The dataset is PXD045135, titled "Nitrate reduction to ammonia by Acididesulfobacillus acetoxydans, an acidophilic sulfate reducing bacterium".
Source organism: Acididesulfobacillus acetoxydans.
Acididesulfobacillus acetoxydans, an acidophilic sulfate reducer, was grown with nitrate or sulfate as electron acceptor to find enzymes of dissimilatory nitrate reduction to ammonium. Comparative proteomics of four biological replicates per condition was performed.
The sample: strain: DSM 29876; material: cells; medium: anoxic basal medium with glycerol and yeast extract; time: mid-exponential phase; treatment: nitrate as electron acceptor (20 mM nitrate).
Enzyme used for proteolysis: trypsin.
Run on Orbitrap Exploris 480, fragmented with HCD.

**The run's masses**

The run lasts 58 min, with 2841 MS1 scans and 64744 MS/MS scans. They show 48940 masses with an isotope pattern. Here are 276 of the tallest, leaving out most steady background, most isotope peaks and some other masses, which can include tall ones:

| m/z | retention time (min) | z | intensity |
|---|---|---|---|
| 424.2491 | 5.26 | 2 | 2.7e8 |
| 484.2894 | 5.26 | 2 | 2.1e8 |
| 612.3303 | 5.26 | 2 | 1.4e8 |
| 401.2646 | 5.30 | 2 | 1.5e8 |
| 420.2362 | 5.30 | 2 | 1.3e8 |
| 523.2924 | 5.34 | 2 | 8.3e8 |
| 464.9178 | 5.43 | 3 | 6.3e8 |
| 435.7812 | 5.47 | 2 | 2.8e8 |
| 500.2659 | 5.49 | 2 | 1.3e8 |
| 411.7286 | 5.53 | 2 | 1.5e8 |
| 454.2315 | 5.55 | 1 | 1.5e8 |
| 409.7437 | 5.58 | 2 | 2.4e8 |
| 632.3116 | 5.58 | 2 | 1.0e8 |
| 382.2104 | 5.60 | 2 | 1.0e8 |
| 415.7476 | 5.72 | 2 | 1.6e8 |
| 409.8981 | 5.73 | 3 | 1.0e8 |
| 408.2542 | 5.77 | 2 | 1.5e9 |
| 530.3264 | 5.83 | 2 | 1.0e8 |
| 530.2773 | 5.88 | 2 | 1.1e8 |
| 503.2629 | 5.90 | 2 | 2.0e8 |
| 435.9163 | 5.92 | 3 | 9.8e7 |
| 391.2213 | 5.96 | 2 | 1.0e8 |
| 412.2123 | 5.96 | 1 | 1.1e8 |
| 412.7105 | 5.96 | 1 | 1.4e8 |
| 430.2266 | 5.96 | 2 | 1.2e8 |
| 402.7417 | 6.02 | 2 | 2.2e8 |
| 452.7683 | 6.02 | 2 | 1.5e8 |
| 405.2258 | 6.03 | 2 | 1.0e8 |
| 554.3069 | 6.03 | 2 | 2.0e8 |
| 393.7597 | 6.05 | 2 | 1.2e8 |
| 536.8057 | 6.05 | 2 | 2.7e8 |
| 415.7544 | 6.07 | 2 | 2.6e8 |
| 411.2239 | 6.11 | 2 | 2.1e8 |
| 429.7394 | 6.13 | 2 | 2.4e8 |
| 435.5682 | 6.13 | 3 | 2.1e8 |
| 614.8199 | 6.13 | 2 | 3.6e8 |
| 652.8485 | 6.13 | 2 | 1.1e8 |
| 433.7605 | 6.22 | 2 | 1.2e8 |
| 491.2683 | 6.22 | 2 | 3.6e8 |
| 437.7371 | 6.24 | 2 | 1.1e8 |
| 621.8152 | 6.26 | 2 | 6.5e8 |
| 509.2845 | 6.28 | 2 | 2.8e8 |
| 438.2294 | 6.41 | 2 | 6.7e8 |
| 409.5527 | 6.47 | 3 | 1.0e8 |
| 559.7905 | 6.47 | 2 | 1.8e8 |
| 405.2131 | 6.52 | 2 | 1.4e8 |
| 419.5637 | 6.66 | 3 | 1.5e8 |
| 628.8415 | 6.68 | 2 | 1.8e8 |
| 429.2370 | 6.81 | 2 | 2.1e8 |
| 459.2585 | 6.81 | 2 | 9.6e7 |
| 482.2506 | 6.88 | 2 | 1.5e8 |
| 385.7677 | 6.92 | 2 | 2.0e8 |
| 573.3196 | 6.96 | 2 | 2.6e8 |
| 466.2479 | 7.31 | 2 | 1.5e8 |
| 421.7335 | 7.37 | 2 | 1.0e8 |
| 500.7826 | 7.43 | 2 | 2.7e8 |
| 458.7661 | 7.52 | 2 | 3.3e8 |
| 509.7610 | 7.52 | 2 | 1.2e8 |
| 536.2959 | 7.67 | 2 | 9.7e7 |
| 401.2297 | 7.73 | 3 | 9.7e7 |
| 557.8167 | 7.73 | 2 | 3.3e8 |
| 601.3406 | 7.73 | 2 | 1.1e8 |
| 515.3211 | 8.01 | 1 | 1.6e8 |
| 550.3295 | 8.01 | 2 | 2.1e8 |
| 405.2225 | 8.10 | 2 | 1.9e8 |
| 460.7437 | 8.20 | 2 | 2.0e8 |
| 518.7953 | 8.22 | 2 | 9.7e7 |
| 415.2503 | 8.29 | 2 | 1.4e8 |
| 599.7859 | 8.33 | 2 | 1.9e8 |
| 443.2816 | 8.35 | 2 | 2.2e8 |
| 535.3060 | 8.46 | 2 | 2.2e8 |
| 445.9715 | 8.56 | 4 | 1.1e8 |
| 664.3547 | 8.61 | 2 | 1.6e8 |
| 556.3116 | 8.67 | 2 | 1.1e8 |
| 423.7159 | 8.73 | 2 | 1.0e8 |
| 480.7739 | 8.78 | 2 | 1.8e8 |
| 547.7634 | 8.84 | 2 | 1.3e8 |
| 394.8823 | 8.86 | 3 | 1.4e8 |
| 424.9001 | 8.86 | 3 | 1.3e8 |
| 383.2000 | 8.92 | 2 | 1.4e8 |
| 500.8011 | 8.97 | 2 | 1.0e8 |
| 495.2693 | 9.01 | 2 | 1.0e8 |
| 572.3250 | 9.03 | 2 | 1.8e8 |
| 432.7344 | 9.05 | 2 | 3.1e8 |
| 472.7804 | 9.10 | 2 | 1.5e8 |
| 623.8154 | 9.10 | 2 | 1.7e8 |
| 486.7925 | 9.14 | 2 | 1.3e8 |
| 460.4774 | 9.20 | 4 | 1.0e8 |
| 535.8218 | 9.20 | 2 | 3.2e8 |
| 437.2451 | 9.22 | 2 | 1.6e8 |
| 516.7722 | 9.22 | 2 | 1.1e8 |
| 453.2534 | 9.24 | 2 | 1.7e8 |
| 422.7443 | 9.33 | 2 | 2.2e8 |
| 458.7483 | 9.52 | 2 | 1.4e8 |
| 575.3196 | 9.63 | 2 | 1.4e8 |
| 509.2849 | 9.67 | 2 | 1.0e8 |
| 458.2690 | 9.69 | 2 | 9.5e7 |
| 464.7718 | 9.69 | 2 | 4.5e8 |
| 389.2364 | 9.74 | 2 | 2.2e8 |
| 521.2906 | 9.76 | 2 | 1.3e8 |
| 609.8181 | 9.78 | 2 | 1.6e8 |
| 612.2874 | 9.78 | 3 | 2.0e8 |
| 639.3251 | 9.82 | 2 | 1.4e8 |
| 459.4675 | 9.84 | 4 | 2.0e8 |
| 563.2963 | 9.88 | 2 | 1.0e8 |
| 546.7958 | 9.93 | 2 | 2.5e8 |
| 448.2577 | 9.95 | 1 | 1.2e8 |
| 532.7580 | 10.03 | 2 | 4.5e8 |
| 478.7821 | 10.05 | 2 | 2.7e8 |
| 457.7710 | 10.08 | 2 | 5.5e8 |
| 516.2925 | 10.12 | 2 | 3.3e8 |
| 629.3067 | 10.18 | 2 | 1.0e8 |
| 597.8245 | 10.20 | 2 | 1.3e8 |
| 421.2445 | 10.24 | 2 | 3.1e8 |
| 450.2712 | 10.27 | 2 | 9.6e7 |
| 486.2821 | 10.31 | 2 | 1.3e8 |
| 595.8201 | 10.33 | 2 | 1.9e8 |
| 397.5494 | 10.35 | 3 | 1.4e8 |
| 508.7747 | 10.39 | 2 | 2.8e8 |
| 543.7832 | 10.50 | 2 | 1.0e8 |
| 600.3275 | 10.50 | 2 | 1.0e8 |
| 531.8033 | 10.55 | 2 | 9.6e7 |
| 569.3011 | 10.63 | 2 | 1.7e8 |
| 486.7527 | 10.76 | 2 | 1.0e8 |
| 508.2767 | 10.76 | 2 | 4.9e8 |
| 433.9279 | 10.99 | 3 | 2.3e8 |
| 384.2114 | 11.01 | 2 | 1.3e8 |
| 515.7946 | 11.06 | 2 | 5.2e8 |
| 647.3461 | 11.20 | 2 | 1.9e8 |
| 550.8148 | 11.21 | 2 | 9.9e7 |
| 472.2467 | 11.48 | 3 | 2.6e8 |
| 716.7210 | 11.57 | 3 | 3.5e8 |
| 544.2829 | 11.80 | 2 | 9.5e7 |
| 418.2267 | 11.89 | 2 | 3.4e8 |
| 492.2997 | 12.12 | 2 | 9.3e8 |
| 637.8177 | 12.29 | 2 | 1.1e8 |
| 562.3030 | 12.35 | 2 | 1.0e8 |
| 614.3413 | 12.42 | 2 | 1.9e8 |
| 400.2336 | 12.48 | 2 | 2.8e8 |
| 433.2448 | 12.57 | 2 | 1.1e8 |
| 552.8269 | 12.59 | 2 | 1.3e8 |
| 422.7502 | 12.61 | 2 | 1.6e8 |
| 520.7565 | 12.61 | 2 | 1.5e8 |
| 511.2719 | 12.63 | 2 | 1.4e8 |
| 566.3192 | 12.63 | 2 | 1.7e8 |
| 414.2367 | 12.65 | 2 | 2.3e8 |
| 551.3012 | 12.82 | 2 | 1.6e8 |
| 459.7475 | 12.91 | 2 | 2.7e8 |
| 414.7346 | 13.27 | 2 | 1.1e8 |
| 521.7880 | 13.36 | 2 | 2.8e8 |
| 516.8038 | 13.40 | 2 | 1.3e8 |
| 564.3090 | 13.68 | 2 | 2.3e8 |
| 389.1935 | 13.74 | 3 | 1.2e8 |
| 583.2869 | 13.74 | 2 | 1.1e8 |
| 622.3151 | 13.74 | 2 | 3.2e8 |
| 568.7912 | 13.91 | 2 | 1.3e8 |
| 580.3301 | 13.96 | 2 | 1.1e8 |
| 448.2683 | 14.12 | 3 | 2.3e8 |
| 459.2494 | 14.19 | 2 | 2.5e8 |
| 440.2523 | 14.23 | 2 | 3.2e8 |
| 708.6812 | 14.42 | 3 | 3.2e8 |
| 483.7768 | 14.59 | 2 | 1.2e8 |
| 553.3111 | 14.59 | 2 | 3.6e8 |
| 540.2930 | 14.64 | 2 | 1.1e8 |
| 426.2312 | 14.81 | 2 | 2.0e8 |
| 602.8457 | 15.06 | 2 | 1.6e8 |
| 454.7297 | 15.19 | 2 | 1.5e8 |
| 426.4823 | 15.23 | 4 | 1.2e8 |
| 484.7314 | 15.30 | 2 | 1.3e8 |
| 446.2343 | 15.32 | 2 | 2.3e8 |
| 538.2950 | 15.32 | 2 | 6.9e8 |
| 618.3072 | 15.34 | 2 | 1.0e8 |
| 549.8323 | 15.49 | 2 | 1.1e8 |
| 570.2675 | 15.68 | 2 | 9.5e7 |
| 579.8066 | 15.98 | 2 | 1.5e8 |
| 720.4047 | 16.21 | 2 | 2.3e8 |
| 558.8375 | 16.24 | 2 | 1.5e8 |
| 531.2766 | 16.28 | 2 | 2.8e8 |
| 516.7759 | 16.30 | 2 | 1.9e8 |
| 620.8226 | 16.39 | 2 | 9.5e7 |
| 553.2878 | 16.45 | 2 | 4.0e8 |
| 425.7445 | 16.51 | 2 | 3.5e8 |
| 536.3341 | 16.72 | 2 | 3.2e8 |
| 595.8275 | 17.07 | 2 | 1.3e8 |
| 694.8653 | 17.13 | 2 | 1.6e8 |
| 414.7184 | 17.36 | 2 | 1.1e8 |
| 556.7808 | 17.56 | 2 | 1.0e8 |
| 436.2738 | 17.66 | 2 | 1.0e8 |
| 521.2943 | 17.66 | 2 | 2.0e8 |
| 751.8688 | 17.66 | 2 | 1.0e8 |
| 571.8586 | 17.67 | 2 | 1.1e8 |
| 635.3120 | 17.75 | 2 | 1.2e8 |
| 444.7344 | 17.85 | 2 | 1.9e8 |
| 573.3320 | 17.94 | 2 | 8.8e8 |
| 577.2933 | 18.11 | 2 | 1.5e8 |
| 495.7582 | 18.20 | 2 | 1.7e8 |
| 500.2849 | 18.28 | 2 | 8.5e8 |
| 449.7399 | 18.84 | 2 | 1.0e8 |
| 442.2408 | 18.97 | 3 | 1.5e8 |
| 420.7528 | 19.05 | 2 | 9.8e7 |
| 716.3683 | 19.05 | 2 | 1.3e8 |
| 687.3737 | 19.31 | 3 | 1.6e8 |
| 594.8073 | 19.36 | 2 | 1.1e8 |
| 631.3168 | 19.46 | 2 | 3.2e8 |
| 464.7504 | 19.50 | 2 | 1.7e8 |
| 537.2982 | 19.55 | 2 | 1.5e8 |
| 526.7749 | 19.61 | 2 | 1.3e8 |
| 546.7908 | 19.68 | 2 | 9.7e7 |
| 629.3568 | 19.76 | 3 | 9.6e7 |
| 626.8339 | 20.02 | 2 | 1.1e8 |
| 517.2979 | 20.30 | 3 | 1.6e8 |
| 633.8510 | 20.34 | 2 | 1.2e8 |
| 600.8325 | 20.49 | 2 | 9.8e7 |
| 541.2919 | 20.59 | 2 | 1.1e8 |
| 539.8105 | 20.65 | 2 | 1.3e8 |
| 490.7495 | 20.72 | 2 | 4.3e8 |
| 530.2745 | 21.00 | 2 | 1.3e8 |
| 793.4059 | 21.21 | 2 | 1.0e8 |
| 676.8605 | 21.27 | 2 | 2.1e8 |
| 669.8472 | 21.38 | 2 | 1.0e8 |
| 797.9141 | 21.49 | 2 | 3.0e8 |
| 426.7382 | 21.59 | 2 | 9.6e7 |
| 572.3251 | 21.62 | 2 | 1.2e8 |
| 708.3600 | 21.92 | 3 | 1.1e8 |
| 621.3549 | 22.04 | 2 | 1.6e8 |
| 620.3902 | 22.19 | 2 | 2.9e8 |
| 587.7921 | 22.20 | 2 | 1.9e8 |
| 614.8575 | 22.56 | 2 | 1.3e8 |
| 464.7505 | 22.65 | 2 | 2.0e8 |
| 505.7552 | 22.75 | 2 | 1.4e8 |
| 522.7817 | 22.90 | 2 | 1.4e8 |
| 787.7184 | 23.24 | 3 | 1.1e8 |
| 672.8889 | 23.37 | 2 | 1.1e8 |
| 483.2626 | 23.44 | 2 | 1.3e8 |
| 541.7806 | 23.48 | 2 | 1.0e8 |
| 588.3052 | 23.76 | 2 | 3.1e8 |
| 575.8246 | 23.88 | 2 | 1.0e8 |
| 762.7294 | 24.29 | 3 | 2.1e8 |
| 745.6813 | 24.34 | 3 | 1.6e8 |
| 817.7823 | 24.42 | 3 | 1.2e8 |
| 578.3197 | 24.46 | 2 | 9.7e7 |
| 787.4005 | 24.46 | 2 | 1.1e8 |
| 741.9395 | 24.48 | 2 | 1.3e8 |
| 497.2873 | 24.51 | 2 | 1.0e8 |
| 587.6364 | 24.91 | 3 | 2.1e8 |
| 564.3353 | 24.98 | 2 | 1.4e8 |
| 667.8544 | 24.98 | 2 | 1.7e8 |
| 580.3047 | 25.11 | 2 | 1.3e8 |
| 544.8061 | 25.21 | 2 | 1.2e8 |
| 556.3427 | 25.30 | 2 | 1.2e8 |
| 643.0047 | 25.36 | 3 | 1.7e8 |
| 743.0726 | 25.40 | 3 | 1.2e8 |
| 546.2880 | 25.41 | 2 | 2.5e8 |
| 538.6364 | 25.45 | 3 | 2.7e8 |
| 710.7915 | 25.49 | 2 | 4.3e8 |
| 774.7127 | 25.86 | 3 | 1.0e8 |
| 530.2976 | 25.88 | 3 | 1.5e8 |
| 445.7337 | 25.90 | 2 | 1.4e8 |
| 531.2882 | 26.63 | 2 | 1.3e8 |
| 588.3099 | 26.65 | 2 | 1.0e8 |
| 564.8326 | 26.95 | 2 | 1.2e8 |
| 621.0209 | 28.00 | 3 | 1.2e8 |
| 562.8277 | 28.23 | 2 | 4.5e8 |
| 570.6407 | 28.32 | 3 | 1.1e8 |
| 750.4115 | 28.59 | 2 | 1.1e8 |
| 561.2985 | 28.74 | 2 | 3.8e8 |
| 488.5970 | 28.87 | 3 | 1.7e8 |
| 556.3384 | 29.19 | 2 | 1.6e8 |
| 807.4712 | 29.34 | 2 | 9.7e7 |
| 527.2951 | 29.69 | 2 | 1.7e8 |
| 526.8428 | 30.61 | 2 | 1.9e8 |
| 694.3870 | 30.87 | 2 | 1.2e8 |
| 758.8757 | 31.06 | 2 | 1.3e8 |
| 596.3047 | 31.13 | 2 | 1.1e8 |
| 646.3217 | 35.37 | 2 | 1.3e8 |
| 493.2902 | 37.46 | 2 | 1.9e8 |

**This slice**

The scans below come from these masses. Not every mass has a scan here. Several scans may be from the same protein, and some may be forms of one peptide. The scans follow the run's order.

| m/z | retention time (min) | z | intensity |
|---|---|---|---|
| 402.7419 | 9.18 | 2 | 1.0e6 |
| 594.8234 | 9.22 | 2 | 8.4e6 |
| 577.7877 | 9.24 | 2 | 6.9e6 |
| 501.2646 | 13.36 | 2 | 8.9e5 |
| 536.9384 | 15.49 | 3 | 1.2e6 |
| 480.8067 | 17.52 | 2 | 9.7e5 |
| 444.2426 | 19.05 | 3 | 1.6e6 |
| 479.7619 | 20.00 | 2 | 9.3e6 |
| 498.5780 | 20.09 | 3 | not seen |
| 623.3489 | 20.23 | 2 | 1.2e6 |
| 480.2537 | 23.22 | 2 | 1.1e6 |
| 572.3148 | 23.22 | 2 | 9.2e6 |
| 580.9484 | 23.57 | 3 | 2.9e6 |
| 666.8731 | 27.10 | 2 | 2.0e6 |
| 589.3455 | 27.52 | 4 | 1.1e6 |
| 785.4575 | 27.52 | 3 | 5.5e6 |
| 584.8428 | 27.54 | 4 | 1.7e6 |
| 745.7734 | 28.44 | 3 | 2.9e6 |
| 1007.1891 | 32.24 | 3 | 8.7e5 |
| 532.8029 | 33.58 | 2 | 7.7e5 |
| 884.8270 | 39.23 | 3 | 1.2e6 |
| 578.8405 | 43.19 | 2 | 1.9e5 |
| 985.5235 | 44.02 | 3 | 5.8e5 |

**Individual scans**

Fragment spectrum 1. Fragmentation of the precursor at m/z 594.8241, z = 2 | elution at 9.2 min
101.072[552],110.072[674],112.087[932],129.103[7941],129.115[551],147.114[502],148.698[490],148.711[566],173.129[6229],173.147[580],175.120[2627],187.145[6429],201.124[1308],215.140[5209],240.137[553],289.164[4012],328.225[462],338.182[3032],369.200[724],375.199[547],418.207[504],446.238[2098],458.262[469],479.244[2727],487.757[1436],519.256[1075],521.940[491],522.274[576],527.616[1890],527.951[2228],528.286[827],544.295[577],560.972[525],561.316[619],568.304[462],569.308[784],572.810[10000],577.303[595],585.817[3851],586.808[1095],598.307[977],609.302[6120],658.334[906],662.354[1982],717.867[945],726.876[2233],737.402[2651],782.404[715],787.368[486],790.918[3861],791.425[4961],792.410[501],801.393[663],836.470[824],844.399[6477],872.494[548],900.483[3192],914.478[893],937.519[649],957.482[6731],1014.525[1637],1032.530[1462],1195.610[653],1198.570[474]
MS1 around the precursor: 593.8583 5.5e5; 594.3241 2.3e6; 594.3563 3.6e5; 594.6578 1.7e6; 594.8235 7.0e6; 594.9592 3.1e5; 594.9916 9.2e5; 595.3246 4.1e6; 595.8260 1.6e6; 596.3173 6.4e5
Putative IDs:
#1 TLLGERTEGGR: 99%
Peak identities: y1 +R 175.120; y3 +GG 289.164; y4 +E 418.207; y5 +T 519.256; y6^2 +R 338.182; y9^2 +LGE 487.757; y10^2 +L 544.295; b2 +TL 215.140; b3 +L 328.225; b8 900.483; b10 +GG 1014.525; y6-NH3 658.334; y7-NH3 787.368; y8-NH3 844.399; a2 187.145; prec-H2O^2 585.817; immonium R-NH3 112.087; immonium R 129.115
Likely interfering peptide: TVKEKEETVKYAAER, charge 3, m/z 594.32; its peaks: b2 201.124; y3 375.199; y4 446.238; b4 458.262; y5 609.302; y6 737.402; y7 836.470; y8 937.519

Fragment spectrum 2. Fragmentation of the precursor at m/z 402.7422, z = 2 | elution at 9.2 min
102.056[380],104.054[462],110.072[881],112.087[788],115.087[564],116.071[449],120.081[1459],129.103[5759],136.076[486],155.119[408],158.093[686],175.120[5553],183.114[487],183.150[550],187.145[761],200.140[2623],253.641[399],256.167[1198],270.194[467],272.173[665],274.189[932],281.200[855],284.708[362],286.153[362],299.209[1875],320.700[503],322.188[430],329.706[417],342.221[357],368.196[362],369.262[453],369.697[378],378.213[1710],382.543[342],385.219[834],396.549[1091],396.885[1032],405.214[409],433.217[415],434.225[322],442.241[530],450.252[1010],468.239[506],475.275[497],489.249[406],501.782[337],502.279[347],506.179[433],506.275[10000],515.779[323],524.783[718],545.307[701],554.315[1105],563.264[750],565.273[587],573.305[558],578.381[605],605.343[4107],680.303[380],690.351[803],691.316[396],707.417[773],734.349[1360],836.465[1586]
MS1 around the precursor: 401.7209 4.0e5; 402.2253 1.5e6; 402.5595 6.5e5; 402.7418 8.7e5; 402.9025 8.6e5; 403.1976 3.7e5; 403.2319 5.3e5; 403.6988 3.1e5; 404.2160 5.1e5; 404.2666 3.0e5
Putative IDs:
#1 AKVPFSR: 90%
Peak identities: y1 +R 175.120; y4 +PFS 506.275; y4^2 253.641; y5 +V 605.343; b2 +AK 200.140; b3 +V 299.209; b5^2 +PF 272.173; y1-NH3 158.093; y4-NH3 489.249; b2-NH3 183.114; b3-H2O 281.200; immonium R-NH3 112.087; immonium F 120.081

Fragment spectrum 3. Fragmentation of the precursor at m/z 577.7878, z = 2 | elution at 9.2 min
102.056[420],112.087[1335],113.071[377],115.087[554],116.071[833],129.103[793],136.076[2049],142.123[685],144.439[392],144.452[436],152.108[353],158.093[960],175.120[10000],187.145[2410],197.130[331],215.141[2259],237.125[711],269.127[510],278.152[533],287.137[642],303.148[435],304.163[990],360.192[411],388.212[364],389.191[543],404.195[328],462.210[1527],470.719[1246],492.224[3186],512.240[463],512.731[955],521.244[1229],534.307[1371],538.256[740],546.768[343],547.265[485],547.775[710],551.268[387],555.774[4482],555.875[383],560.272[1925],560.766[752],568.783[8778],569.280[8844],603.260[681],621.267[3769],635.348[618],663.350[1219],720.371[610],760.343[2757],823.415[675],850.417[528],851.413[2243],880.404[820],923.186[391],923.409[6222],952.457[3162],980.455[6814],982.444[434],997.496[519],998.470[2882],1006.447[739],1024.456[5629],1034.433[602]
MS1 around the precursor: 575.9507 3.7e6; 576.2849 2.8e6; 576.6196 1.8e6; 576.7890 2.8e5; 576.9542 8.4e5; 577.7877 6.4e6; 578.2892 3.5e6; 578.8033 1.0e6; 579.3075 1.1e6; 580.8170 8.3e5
Putative IDs:
#1 LTYREGMER: 99%
Peak identities: y1 +R 175.120; y2 +E 304.163; y4 +GM 492.224; y5 +E 621.267; y6^2 +R 389.191; y7^2 +Y 470.719; y8^2 +T 521.244; b2 +LT 215.141; b4 +YR 534.307; b5 +E 663.350; b6 +G 720.371; b7 +M 851.413; b8 +E 980.455; y1-NH3 158.093; y2-NH3 287.137; y5-H2O 603.260; y6-NH3 760.343; y7-NH3 923.409; y7-NH3^2 462.210; y8-NH3 1024.456; y8-H2O^2 512.240; y8-NH3^2 512.731; b2-H2O 197.130; b3-H2O 360.192; a2 187.145; a7 823.415; a8 952.457; prec-H2O^2 568.783; prec-NH3^2 569.280; immonium E 102.056; immonium R-NH3 112.087; immonium Y 136.076

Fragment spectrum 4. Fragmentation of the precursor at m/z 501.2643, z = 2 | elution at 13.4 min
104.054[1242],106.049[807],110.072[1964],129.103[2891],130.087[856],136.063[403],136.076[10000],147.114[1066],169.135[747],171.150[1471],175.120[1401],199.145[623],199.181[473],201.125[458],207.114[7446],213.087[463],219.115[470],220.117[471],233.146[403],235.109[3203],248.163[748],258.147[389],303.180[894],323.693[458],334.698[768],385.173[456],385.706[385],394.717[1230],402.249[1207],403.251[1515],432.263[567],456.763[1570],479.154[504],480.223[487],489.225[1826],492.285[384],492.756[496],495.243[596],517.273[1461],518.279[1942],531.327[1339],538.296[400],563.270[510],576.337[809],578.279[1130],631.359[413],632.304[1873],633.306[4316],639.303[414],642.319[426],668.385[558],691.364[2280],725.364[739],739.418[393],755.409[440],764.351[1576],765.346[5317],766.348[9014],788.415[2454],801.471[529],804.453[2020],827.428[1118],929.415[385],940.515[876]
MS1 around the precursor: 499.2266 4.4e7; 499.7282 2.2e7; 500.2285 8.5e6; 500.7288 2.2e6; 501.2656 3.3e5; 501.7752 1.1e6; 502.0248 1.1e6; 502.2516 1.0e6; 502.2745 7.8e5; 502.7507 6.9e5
Putative IDs:
#1 DFAHVAVSR: 90%
Peak identities: y1 +R 175.120; y4 +AVS 432.263; y5 +V 531.327; y6 +H 668.385; y6^2 334.698; y7 +A 739.418; a2 235.109; prec-NH3^2 492.756; immonium H 110.072

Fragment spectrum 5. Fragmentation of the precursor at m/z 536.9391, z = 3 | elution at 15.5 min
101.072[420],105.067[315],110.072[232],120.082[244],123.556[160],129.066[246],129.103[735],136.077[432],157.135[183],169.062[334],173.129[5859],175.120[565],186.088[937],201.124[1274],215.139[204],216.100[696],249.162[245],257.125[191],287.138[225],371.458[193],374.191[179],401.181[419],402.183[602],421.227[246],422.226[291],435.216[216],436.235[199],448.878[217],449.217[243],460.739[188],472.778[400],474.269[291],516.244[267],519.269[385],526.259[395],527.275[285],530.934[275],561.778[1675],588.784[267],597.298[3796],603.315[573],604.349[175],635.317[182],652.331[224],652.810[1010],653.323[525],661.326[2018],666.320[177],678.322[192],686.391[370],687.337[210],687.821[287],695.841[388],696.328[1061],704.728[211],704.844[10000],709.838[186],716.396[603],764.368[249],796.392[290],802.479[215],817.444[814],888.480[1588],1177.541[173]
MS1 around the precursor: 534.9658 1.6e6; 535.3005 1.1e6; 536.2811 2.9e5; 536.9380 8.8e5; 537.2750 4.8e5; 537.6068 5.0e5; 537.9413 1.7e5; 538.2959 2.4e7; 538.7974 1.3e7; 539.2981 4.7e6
Putative IDs:
#1 SLSQAAMREQAFNR: 99%
Peak identities: y1 +R 175.120; y3 +FN 436.235; y5 +QA 635.317; y6 +E 764.368; y7^2 +R 460.739; y8^2 +M 526.259; y9^2 +A 561.778; y10^2 +A 597.298; y11^2 +Q 661.326; y12^2 +S 704.844; b2 +SL 201.124; y10-NH3^2 588.784; y11-H2O^2 652.331; y11-NH3^2 652.810; y12-H2O^2 695.841; y12-NH3^2 696.328; a2 173.129; prec-H2O^3 530.934; int(SQ) 216.100; int(SQA) 287.138; int(QAAM) 402.183; immonium Q 101.072; immonium F 120.082
Likely interfering peptide: GQATLEEIGR, charge 2, m/z 537.29; its peaks: b2 186.088; b3 257.125; y4 474.269; y5 603.315; y6 716.396; y7 817.444; y8 888.480

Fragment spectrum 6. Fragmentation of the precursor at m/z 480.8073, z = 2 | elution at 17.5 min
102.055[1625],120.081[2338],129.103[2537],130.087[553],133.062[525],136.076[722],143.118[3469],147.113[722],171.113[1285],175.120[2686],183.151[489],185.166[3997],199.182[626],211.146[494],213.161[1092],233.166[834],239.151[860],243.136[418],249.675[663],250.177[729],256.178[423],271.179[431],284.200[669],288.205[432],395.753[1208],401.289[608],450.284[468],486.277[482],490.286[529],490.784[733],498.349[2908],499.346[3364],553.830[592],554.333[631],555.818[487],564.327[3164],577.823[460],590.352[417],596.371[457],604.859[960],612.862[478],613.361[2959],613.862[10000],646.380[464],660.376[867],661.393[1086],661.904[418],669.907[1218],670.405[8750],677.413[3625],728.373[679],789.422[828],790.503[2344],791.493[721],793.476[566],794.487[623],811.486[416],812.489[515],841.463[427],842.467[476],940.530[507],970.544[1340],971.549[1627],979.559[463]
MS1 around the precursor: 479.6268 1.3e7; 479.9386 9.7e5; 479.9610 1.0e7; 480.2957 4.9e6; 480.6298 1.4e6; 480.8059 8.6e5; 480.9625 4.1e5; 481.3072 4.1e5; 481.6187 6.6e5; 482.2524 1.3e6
Putative IDs:
#1 GIILNKFR: 99%
Peak identities: y1 +R 175.120; y3 +KF 450.284; y4 +N 564.327; y5 +L 677.413; y6 +I 790.503; y6^2 395.753; b2 +GI 171.113; b3 +I 284.200; y5-NH3 660.376; a2 143.118; immonium F 120.081

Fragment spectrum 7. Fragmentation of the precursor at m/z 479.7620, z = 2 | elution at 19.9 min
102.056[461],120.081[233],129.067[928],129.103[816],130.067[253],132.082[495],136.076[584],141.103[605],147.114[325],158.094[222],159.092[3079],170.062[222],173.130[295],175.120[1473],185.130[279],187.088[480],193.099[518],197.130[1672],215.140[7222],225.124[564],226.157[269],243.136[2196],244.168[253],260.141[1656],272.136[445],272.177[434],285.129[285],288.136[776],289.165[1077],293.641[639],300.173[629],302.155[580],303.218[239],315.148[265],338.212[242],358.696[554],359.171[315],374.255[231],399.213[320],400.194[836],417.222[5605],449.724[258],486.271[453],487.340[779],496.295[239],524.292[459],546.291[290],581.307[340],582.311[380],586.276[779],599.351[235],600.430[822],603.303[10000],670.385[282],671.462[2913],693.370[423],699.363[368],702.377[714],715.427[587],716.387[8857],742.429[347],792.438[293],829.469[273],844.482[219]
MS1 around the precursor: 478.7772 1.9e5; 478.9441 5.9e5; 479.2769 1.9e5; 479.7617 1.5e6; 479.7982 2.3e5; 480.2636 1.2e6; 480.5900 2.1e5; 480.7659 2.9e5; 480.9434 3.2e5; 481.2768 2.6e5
Putative IDs:
#1 EILWQNR: 99%
Peak identities: y1 +R 175.120; y2 +N 289.165; y3 +Q 417.222; y4 +W 603.303; y4^2 302.155; y5 +L 716.387; y5^2 358.696; y6 +I 829.469; b2 +EI 243.136; y1-NH3 158.094; y2-NH3 272.136; y3-H2O 399.213; y3-NH3 400.194; y4-NH3 586.276; y4-NH3^2 293.641; y5-NH3 699.363; b2-H2O 225.124; b3-H2O 338.212; b4-H2O 524.292; a1 102.056; a2 215.140; int(LW-CO) 272.177; int(LW) 300.173; int(WQ) 315.148; immonium W 159.092

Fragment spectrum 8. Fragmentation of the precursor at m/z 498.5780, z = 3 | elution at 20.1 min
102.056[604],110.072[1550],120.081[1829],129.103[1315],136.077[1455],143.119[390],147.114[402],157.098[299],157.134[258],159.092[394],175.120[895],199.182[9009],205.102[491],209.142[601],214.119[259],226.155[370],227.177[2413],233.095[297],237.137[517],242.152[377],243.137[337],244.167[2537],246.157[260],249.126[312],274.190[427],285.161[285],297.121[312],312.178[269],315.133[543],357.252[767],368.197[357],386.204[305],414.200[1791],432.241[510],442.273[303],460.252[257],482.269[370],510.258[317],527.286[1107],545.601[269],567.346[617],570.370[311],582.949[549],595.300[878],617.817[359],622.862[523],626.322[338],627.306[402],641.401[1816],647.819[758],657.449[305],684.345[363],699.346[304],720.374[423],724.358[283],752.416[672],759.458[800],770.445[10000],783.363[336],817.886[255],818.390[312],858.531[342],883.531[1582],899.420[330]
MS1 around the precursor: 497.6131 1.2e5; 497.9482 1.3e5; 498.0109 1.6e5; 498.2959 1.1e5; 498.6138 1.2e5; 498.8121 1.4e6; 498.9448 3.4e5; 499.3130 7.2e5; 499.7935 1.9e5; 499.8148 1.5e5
Putative IDs:
#1 AQLRDDAEYWAR: 90%
Peak identities: y1 +R 175.120; y2 +A 246.157; y3 +W 432.241; y4 +Y 595.300; y10^2 647.819; b6 699.346; b8 +AE 899.420; immonium E 102.056; immonium Y 136.077; immonium W 159.092
Likely interfering peptide: LIEANVLPK, charge 2, m/z 498.81; its peaks: y1 147.114; b2 227.177; y2 244.167; y3 357.252; y6 641.401; y7 770.445; y8 883.531

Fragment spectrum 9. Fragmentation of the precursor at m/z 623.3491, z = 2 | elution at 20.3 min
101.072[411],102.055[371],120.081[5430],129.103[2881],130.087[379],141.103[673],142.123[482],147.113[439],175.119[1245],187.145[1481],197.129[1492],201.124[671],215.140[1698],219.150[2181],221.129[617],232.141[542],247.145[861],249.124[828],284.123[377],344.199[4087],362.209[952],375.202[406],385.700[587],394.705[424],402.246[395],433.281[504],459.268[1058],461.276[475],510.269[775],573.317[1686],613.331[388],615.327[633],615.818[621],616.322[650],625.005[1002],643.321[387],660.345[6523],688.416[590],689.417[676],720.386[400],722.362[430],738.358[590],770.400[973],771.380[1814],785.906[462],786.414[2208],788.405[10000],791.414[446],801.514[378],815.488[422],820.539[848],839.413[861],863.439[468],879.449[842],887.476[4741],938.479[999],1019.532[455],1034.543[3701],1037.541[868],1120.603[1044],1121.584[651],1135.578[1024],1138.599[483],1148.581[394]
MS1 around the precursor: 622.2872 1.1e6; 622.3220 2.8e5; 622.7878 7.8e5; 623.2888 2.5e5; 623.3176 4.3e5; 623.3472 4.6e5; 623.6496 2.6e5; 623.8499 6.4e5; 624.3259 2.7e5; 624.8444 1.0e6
Putative IDs: unassigned

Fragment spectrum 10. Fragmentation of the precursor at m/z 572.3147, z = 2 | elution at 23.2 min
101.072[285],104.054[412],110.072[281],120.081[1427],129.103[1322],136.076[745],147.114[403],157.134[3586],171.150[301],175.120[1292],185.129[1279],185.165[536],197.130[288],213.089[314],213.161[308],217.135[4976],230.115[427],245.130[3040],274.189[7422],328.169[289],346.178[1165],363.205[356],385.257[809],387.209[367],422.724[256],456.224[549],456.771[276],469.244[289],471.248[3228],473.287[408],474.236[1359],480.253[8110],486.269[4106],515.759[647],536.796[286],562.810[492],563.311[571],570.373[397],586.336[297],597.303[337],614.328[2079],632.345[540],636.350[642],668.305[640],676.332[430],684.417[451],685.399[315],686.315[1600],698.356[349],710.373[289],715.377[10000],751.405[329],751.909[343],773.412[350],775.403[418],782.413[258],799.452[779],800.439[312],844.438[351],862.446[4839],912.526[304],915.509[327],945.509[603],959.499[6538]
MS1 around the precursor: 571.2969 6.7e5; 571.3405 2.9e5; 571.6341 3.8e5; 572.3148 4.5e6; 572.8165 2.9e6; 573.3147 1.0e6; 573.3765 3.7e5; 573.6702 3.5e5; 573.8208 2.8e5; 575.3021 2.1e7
Putative IDs:
#1 ALPFTQPDVR: 99%
Peak identities: y1 +R 175.120; y2 +V 274.189; y4 +PD 486.269; y5 +Q 614.328; y6 +T 715.377; y7 +F 862.446; y8 +P 959.499; y8^2 480.253; y9^2 +L 536.796; b2 +AL 185.129; y4-NH3 469.244; y5-NH3 597.303; y6-NH3 698.356; y7-H2O 844.438; y7-H2O^2 422.724; y8-H2O^2 471.248; a2 157.134; prec-H2O^2 563.311; int(PD) 213.089; int(PF-CO) 217.135; int(TQ) 230.115; int(PF) 245.130; int(PFT-H2O) 328.169; int(PFT) 346.178; int(PFTQ) 474.236; int(PFTQPD) 686.315; immonium Q 101.072; immonium F 120.081

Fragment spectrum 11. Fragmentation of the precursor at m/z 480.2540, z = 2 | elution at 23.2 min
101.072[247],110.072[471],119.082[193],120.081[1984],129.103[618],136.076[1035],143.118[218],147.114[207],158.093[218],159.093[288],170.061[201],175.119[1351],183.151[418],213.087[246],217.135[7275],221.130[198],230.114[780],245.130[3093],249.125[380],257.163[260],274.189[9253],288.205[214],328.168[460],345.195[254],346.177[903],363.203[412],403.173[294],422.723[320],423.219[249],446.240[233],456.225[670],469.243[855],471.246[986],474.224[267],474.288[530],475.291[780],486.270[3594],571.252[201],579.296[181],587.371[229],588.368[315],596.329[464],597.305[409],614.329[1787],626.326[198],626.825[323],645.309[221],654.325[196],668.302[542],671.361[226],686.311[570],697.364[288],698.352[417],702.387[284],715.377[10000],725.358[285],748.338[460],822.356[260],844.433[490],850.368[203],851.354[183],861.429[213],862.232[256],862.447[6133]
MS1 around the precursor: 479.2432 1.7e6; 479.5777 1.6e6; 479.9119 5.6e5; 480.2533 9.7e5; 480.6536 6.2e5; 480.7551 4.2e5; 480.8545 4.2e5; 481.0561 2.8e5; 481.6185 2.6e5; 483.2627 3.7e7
Against scan 10, the neutral mass is about 184.12 Da lighter. The two peak together, so the shorter may have broken off the longer in the ion source. Shared peaks include that scan's y1, y2, y4, y5, y6 and y7.
Putative IDs:
#1 PFTQPDVR: 99%
Peak identities: y1 +R 175.119; y2 +V 274.189; y4 +PD 486.270; y5 +Q 614.329; y6 +T 715.377; y7 +F 862.447; b2 +PF 245.130; b3 +T 346.177; y1-NH3 158.093; y2-NH3 257.163; y4-NH3 469.243; y5-NH3 597.305; y6-H2O 697.364; y6-NH3 698.352; y7-H2O 844.433; y7-H2O^2 422.723; b3-H2O 328.168; b4-H2O 456.225; b6-H2O 668.302; a2 217.135; prec-H2O^2 471.246; int(PD) 213.087; int(FT-CO) 221.130; int(TQ) 230.114; int(FT) 249.125; immonium Q 101.072; immonium F 120.081

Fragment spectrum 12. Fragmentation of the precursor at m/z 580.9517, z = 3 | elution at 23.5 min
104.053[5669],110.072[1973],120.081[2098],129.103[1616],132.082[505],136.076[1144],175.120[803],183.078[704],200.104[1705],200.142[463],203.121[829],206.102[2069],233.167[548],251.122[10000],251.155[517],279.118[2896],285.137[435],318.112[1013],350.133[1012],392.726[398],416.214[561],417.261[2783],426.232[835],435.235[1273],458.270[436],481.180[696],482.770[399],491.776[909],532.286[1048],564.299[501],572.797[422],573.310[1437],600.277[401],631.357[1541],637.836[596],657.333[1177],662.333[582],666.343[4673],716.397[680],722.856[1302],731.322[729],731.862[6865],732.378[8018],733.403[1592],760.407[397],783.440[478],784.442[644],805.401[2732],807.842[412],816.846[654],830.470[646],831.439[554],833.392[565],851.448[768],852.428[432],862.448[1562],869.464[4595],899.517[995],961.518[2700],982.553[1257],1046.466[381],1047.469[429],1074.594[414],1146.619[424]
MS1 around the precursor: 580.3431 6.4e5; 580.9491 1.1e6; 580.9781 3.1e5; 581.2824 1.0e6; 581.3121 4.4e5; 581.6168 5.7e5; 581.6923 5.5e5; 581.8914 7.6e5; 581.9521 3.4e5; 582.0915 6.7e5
Putative IDs:
#1 MFMGEYLHTVDGKGR: 99%
Peak identities: y1 +R 175.120; y4 +GKG 417.261; y5 +D 532.286; y6 +V 631.357; y8 +HT 869.464; y8^2 435.235; y9 +L 982.553; y9^2 491.776; y10^2 +Y 573.310; y11^2 +E 637.836; y12^2 +G 666.343; y13^2 +M 731.862; y14^2 +F 805.401; b2 +MF 279.118; y8-H2O 851.448; y8-NH3 852.428; y8-H2O^2 426.232; y9-H2O^2 482.770; y10-H2O^2 564.299; y12-H2O^2 657.333; y13-H2O^2 722.856; a2 251.122; int(MGE) 318.112; int(MGEY) 481.180; immonium M 104.053; immonium H 110.072; immonium F 120.081; immonium Y 136.076

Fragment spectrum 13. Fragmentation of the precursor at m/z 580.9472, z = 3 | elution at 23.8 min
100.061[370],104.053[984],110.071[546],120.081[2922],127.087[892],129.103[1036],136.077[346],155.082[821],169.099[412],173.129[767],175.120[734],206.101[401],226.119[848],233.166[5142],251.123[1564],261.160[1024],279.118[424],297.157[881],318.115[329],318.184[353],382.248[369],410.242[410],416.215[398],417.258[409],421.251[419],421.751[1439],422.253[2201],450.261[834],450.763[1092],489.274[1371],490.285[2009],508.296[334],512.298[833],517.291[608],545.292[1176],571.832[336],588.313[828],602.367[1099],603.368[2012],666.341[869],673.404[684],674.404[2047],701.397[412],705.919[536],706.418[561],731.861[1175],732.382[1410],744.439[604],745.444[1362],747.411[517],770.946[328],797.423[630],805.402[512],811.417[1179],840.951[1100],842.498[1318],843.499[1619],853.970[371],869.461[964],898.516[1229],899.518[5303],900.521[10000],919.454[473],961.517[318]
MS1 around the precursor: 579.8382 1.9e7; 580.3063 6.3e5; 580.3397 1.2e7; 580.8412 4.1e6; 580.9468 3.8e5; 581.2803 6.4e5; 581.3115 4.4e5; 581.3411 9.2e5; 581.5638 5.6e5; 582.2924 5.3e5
Same precursor as scan 12 and at about the same time. The peaks in common include that scan's b2, y1, y4, y8, y12^2, y13^2 and y14^2.
Putative IDs:
#1 MFMGEYLHTVDGKGR: 90%
Peak identities: y1 +R 175.120; y4 +GKG 417.258; y8 869.461; y12^2 666.341; y13^2 +M 731.861; y14^2 +F 805.402; b2 +MF 279.118; a2 251.123; immonium M 104.053; immonium H 110.071; immonium F 120.081; immonium Y 136.077
Likely interfering peptide: FIGPAAISQVR, charge 2, m/z 579.84; its peaks: b2 261.160; b3 318.184; y5 602.367; y6 673.404; y7 744.439; y9 898.516

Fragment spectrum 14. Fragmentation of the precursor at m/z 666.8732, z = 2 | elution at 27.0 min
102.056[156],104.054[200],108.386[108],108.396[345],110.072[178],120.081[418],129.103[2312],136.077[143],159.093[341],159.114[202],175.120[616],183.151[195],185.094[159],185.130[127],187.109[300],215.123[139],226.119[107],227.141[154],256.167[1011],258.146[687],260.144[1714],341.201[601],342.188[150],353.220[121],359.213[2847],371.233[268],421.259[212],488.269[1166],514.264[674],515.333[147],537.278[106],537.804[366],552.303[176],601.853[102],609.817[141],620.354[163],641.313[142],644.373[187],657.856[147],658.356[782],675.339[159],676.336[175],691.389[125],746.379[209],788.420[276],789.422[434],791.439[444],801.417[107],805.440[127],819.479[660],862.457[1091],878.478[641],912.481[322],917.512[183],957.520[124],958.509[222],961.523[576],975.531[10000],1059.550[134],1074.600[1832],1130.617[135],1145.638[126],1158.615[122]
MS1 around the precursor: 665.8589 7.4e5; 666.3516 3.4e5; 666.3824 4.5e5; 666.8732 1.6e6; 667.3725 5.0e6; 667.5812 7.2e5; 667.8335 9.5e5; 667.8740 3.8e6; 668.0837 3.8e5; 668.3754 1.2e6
Putative IDs:
#1 REIDGLVEFVR: 90%
Peak identities: y1 +R 175.120; y3 +FV 421.259; y7 819.479; b4 514.264; b8 912.481; b9 +F 1059.550; b10 +V 1158.615; prec-H2O^2 657.856; prec-NH3^2 658.356; immonium E 102.056; immonium F 120.081
Likely interfering peptide: MKVPSFELQVR, charge 2, m/z 667.37; its peaks: b2 260.144; b3 359.213; y4 515.333; y5 644.373; y7 878.478; y8 975.531; y9 1074.600

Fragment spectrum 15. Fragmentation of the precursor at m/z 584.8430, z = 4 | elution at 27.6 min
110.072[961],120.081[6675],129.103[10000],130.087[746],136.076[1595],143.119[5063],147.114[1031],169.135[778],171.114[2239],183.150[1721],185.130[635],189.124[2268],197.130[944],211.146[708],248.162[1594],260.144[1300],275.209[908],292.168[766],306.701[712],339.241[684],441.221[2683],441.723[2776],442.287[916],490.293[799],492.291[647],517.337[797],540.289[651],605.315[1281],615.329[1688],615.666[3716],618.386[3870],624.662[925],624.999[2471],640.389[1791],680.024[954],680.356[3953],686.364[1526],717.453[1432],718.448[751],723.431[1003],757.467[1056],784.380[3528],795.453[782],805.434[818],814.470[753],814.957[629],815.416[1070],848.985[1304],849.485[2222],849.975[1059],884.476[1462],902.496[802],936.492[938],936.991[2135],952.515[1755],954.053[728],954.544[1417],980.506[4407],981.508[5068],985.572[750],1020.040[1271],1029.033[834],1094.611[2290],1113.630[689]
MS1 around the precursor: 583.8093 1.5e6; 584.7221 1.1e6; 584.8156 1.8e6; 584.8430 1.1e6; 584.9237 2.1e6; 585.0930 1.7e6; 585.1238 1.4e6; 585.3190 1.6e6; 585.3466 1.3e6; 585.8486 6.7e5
Putative IDs:
#1 AVMKPIPT(-h2o)LYKPLPTVDLETK: 25%
#2 AVMKPIPTLYKPLPT(-h2o)VDLETK: 5%
Peak identities for the leading candidate: y1 +K 147.114; y2 +T 248.162; y4 +LE 490.293; y5 +D 605.315; y7 +TV 805.434; y8 +P 902.496; y15^2 848.985; y17^2 +PI 954.053; b2 +AV 171.114; b6 640.389; y1-H2O 129.103; y1-NH3 130.087; y8-H2O 884.476; y10-H2O 1094.611; a2 143.119; int(KPI) 339.241; immonium Y 136.076; y15^2 isotope 849.485

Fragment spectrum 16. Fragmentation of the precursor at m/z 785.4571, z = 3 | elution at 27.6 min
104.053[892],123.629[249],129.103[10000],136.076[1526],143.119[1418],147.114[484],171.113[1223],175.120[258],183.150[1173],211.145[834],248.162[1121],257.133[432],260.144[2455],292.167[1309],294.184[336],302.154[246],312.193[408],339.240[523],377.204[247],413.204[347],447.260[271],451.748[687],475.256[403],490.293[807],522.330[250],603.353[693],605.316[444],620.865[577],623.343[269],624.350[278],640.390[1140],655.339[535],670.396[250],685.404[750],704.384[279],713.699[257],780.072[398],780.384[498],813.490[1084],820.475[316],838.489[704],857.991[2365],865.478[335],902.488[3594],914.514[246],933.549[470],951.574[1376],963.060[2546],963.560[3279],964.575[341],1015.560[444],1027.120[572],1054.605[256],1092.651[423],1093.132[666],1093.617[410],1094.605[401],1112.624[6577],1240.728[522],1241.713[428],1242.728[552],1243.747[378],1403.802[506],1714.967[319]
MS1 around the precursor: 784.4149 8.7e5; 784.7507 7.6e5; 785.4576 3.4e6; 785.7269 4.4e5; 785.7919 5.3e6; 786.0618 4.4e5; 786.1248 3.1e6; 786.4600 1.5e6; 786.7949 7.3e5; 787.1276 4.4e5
Putative IDs:
#1 AVMKPIPTLYKPLPTVDLETK: 99%
Peak identities: y1 +K 147.114; y2 +T 248.162; y3 +E 377.204; y4 +L 490.293; y5 +D 605.316; y6 +V 704.384; y8 +PT 902.488; y8^2 451.748; y9 +L 1015.560; y10 +P 1112.624; y11 +K 1240.728; y11^2 620.865; y12 +Y 1403.802; y15 +PTL 1714.967; y15^2 857.991; y17^2 +PI 963.060; b2 +AV 171.113; b3 +M 302.154; b6 +KPI 640.390; b8 +PT 838.489; b9 +L 951.574; b11 +YK 1242.728; b12^2 +P 670.396; y1-H2O 129.103; y10-H2O 1094.605; b8-H2O 820.475; a2 143.119; int(PI-CO) 183.150; int(PI) 211.145; int(MK) 260.144; int(YK) 292.167; int(IPT-H2O) 294.184; int(IPT) 312.193; int(KPI) 339.240; int(PTVD) 413.204; int(PTLY) 475.256; int(PIPTL) 522.330; int(PTLYK) 603.353; int(PLPTVD) 623.343; immonium M 104.053; immonium Y 136.076; y17^2 isotope 963.560

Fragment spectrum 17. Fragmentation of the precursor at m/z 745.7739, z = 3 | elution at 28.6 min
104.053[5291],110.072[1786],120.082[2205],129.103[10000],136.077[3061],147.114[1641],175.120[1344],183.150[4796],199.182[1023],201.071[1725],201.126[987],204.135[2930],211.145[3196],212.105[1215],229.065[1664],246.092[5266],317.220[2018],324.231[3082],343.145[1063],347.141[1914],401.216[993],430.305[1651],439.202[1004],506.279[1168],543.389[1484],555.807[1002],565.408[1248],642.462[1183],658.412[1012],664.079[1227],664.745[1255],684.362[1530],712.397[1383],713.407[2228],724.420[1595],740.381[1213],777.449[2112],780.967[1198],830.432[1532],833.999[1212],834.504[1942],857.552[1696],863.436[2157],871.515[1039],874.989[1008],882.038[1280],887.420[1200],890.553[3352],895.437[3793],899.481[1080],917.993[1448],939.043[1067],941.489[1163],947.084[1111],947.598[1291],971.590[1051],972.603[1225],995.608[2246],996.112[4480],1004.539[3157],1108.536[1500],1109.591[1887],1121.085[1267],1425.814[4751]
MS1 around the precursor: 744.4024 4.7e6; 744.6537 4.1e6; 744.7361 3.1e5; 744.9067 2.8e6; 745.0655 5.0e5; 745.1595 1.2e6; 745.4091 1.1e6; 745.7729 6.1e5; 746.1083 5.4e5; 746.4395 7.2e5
Putative IDs:
#1 MNPILLKPTGQANSQVILLGK: 99%
Peak identities: y1 +K 147.114; y2 +G 204.135; y3 +L 317.220; y4 +L 430.305; y5 +I 543.389; y6 +V 642.462; y8 +SQ 857.552; y9 +N 971.590; y14 1425.814; y14^2 713.407; y15^2 +K 777.449; y16^2 +L 833.999; y17^2 +L 890.553; y18^2 +I 947.084; y19^2 +P 995.608; y19^3 664.079; b2 +MN 246.092; b3 +P 343.145; y1-H2O 129.103; y17-NH3^2 882.038; b2-NH3 229.065; b4-NH3 439.202; int(PIL) 324.231; int(PILLK) 565.408; immonium M 104.053; y16^2 isotope 834.504; y19^2 isotope 996.112

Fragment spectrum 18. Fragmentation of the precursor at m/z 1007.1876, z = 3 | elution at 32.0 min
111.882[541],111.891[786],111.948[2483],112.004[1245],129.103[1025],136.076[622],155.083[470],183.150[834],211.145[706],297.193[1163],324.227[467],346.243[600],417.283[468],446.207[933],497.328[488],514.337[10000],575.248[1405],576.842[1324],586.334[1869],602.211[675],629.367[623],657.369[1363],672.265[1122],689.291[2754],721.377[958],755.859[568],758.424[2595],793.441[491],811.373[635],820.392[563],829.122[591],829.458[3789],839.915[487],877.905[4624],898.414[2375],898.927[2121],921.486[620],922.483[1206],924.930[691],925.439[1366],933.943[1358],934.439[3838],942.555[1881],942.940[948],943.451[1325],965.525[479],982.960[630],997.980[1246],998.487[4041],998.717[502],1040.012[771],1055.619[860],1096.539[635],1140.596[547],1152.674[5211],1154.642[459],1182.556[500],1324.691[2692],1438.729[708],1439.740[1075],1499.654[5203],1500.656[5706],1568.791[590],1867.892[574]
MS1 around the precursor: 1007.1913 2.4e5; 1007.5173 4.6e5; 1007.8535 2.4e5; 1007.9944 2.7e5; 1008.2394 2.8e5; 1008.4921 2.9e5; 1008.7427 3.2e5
Putative IDs:
#1 YVAIHHPFTSPMEEDLPLLATAPQSVR: 90%
Peak identities: y5 586.334; y6 +A 657.369; y7 +T 758.424; y8 +A 829.458; y9 +L 942.555; y10 +L 1055.619; y11 +P 1152.674; y11^2 576.842; b6 721.377; b13^2 755.859; b14^2 +E 820.392; b15^2 +D 877.905; b16 +L 1867.892; b16^2 934.439; b17^2 +P 982.960; b14-H2O^2 811.373; b16-H2O^2 925.439; int(LPL) 324.227; int(PMEED) 602.211; immonium Y 136.076

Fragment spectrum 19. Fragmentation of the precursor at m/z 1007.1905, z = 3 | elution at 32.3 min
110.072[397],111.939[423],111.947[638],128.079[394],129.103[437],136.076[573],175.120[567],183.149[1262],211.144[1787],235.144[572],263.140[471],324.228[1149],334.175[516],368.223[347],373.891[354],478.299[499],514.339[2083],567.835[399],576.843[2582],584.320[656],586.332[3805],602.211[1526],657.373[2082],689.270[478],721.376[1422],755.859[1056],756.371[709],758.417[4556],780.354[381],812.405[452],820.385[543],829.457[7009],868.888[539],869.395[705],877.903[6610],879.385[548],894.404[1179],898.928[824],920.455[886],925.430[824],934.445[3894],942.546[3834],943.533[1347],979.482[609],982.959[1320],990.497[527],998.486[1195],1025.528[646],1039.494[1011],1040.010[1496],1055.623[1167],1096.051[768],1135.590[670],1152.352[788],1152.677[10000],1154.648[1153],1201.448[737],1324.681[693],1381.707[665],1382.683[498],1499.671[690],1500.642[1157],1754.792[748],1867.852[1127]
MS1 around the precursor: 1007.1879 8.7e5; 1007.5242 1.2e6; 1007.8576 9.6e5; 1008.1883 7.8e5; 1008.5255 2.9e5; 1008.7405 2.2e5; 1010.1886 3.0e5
Same precursor as scan 18 and at about the same time. Shared peaks include scan 18's y5, y6, y7, y8, y9, y10, y11 and y11^2.
Putative IDs:
#1 YVAIHHPFTSPMEEDLPLLATAPQSVR: 99%
Peak identities: y1 +R 175.120; y5 586.332; y6 +A 657.373; y7 +T 758.417; y8 +A 829.457; y9 +L 942.546; y10 +L 1055.623; y11 +P 1152.677; y11^2 576.843; b2 +YV 263.140; b3 +A 334.175; b5 +IH 584.320; b6 +H 721.376; b13^2 755.859; b14^2 +E 820.385; b15 +D 1754.792; b15^2 877.903; b16 +L 1867.852; b16^2 934.445; b17^2 +P 982.959; b18^2 +L 1039.494; b19^2 +L 1096.051; y11-H2O^2 567.835; b15-H2O^2 868.888; b16-H2O^2 925.430; a2 235.144; int(LP-CO) 183.149; int(LP) 211.144; int(LPL) 324.228; int(PMEED) 602.211; immonium H 110.072; immonium Y 136.076; b15-H2O^2 isotope 869.395

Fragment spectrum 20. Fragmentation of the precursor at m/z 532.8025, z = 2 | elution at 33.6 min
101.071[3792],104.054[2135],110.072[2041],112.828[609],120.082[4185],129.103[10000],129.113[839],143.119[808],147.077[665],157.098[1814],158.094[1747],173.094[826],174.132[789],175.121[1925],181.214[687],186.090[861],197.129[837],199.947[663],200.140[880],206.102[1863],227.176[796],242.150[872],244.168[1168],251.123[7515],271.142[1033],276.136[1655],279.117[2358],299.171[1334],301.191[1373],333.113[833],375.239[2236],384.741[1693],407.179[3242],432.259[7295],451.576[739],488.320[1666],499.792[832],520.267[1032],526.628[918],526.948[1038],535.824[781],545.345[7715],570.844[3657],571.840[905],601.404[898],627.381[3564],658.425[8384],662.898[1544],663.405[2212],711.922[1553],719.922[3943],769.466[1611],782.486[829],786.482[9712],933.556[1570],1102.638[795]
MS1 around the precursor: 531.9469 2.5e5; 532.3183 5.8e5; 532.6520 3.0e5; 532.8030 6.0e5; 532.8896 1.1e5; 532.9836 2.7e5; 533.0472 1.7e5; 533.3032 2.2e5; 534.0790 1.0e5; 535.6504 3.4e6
Putative IDs:
#1 MFQLLGLSR: 99%
Peak identities: y1 +R 175.121; y3 +LS 375.239; y4 +G 432.259; y5 +L 545.345; y6 +L 658.425; y7 +Q 786.482; y8 +F 933.556; b2 +MF 279.117; b3 +Q 407.179; b4 +L 520.267; y1-NH3 158.094; y7-NH3 769.466; y7-H2O^2 384.741; a2 251.123; int(LL) 227.176; int(QL) 242.150; int(FQ) 276.136; immonium Q 101.071; immonium M 104.054; immonium F 120.082; immonium R 129.113

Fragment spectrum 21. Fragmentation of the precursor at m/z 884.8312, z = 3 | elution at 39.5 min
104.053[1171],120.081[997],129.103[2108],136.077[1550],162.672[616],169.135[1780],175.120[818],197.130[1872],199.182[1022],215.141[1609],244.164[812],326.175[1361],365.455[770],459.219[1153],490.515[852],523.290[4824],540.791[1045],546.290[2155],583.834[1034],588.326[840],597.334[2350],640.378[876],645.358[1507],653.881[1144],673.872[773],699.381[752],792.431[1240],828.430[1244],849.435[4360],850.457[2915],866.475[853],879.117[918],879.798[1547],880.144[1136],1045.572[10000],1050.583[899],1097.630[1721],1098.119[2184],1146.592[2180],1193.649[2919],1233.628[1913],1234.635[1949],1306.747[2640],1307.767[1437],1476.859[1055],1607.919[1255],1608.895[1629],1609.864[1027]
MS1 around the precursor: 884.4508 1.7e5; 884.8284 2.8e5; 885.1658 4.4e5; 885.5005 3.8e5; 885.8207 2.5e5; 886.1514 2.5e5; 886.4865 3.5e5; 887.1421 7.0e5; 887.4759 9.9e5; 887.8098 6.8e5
Putative IDs:
#1 LTEDPSLRPALIIGMPVGFVGAAEAK: 90%
Peak identities: y6 546.290; y7 +V 645.358; y8 +F 792.431; y9 +G 849.435; y11 +PV 1045.572; y11^2 523.290; y13 +GM 1233.628; y14^2 +I 673.872; y22^2 1097.630; b2 +LT 215.141; b4 +ED 459.219; b10^2 540.791; b11 +L 1193.649; b11^2 597.334; b12 +I 1306.747; b12^2 653.881; b14 +IG 1476.859; b15 +M 1607.919; y1-H2O 129.103; b2-H2O 197.130; b3-H2O 326.175; b11-H2O^2 588.326; immonium M 104.053; immonium F 120.081; y13 isotope 1234.635

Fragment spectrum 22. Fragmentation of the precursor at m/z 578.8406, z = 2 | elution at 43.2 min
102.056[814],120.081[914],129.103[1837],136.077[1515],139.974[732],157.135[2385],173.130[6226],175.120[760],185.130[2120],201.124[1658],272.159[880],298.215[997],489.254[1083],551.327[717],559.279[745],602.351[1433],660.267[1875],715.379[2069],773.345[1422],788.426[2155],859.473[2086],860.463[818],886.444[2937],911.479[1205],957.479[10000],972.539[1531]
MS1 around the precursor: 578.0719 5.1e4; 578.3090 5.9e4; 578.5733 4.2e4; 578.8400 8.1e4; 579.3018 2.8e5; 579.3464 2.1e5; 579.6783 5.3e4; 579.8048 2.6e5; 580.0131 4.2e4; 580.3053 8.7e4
Putative IDs:
#1 ALLAWLWQR: 99%
Peak identities: y1 +R 175.120; y3 +WQ 489.254; y4 +L 602.351; y5 +W 788.426; y6 +A 859.473; y7 +L 972.539; b2 +AL 185.130; b3 +L 298.215; a2 157.135

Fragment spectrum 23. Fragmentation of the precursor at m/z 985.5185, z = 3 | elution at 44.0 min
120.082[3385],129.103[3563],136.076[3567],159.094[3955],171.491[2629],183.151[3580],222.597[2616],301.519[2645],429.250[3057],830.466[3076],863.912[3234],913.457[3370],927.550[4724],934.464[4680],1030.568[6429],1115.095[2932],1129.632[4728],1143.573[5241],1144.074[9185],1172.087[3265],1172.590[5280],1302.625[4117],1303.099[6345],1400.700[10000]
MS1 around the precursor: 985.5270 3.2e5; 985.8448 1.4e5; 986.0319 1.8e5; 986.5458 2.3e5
Putative IDs:
#1 LRPEGSENGSLATGEVEVVAESLDILNR: 60%
Peak identities: y7 830.466; y9 +AE 1030.568; y10 +V 1129.632; b17^2 863.912; b18^2 +V 913.457

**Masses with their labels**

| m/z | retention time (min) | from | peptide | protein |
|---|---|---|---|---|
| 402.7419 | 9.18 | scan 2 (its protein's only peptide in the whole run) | AKVPFSR | Predicted membrane protein (DUF2232) (A0A8S0XAH1) (rests on one peptide) |
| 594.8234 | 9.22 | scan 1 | TLLGERTEGGR | aspS |
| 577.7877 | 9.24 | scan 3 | LTYREGMER | aspS |
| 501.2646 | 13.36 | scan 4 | DFAHVAVSR | Peptidase M20 domain-containing protein 2 (A0A8S0WLV0) |
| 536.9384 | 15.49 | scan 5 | SLSQAAMREQAFNR | cobQ |
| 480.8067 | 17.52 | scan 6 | GIILNKFR | cobQ |
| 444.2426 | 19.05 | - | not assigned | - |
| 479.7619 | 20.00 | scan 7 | EILWQNR | cobQ |
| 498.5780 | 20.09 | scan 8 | AQLRDDAEYWAR | aroC |
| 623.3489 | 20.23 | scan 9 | not assigned | - |
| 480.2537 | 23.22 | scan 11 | PFTQPDVR | mraZ |
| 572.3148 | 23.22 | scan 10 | ALPFTQPDVR | mraZ |
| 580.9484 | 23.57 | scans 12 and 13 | MFMGEYLHTVDGKGR | mraZ |
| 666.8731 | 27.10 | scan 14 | REIDGLVEFVR | aspS |
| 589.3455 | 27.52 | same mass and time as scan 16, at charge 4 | AVMKPIPTLYKPLPTVDLETK | aroC |
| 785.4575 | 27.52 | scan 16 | AVMKPIPTLYKPLPTVDLETK | aroC |
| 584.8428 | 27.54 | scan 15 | AVMKPIPT(-h2o)LYKPLPTVDLETK (only a guess) | aroC, if the peptide is right |
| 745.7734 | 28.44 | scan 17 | MNPILLKPTGQANSQVILLGK | cobQ |
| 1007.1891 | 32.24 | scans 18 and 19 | YVAIHHPFTSPMEEDLPLLATAPQSVR | aspS |
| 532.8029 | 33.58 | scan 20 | MFQLLGLSR | aspS |
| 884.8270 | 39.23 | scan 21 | LTEDPSLRPALIIGMPVGFVGAAEAK | cobQ |
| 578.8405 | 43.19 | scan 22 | ALLAWLWQR | cobQ |
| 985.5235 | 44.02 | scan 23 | LRPEGSENGSLATGEVEVVAESLDILNR (uncertain) | aspS, if the peptide is right |

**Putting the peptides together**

- Scans 1, 3, 14, 18, 19 and 20: 5 peptides of Aspartate--tRNA(Asp/Asn) ligase (aspS, A0A8S0WGA1). These scans cover residues 2-12, 278-286, 339-349, 447-473 and 502-510 of its 594 residues. Scan 23 may belong here too.
- Scans 5, 6, 7, 17, 21 and 22: 6 peptides of Cobyric acid synthase (cobQ, A0A8S0W8L8). These scans cover residues 146-178, 286-306, 405-412, 680-688 and 698-711 of its 731 residues.
- Scans 8 and 16: 2 peptides of Chorismate synthase (aroC, A0A8S0XXA5). These scans cover residues 166-177 and 302-322 of its 382 residues. Scan 15 may belong here too.
- Scans 10, 11, 12 and 13: 3 peptides of Transcriptional regulator MraZ (mraZ, A0A8S0Y078). These scans cover residues 1-15 and 57-66 of its 143 residues.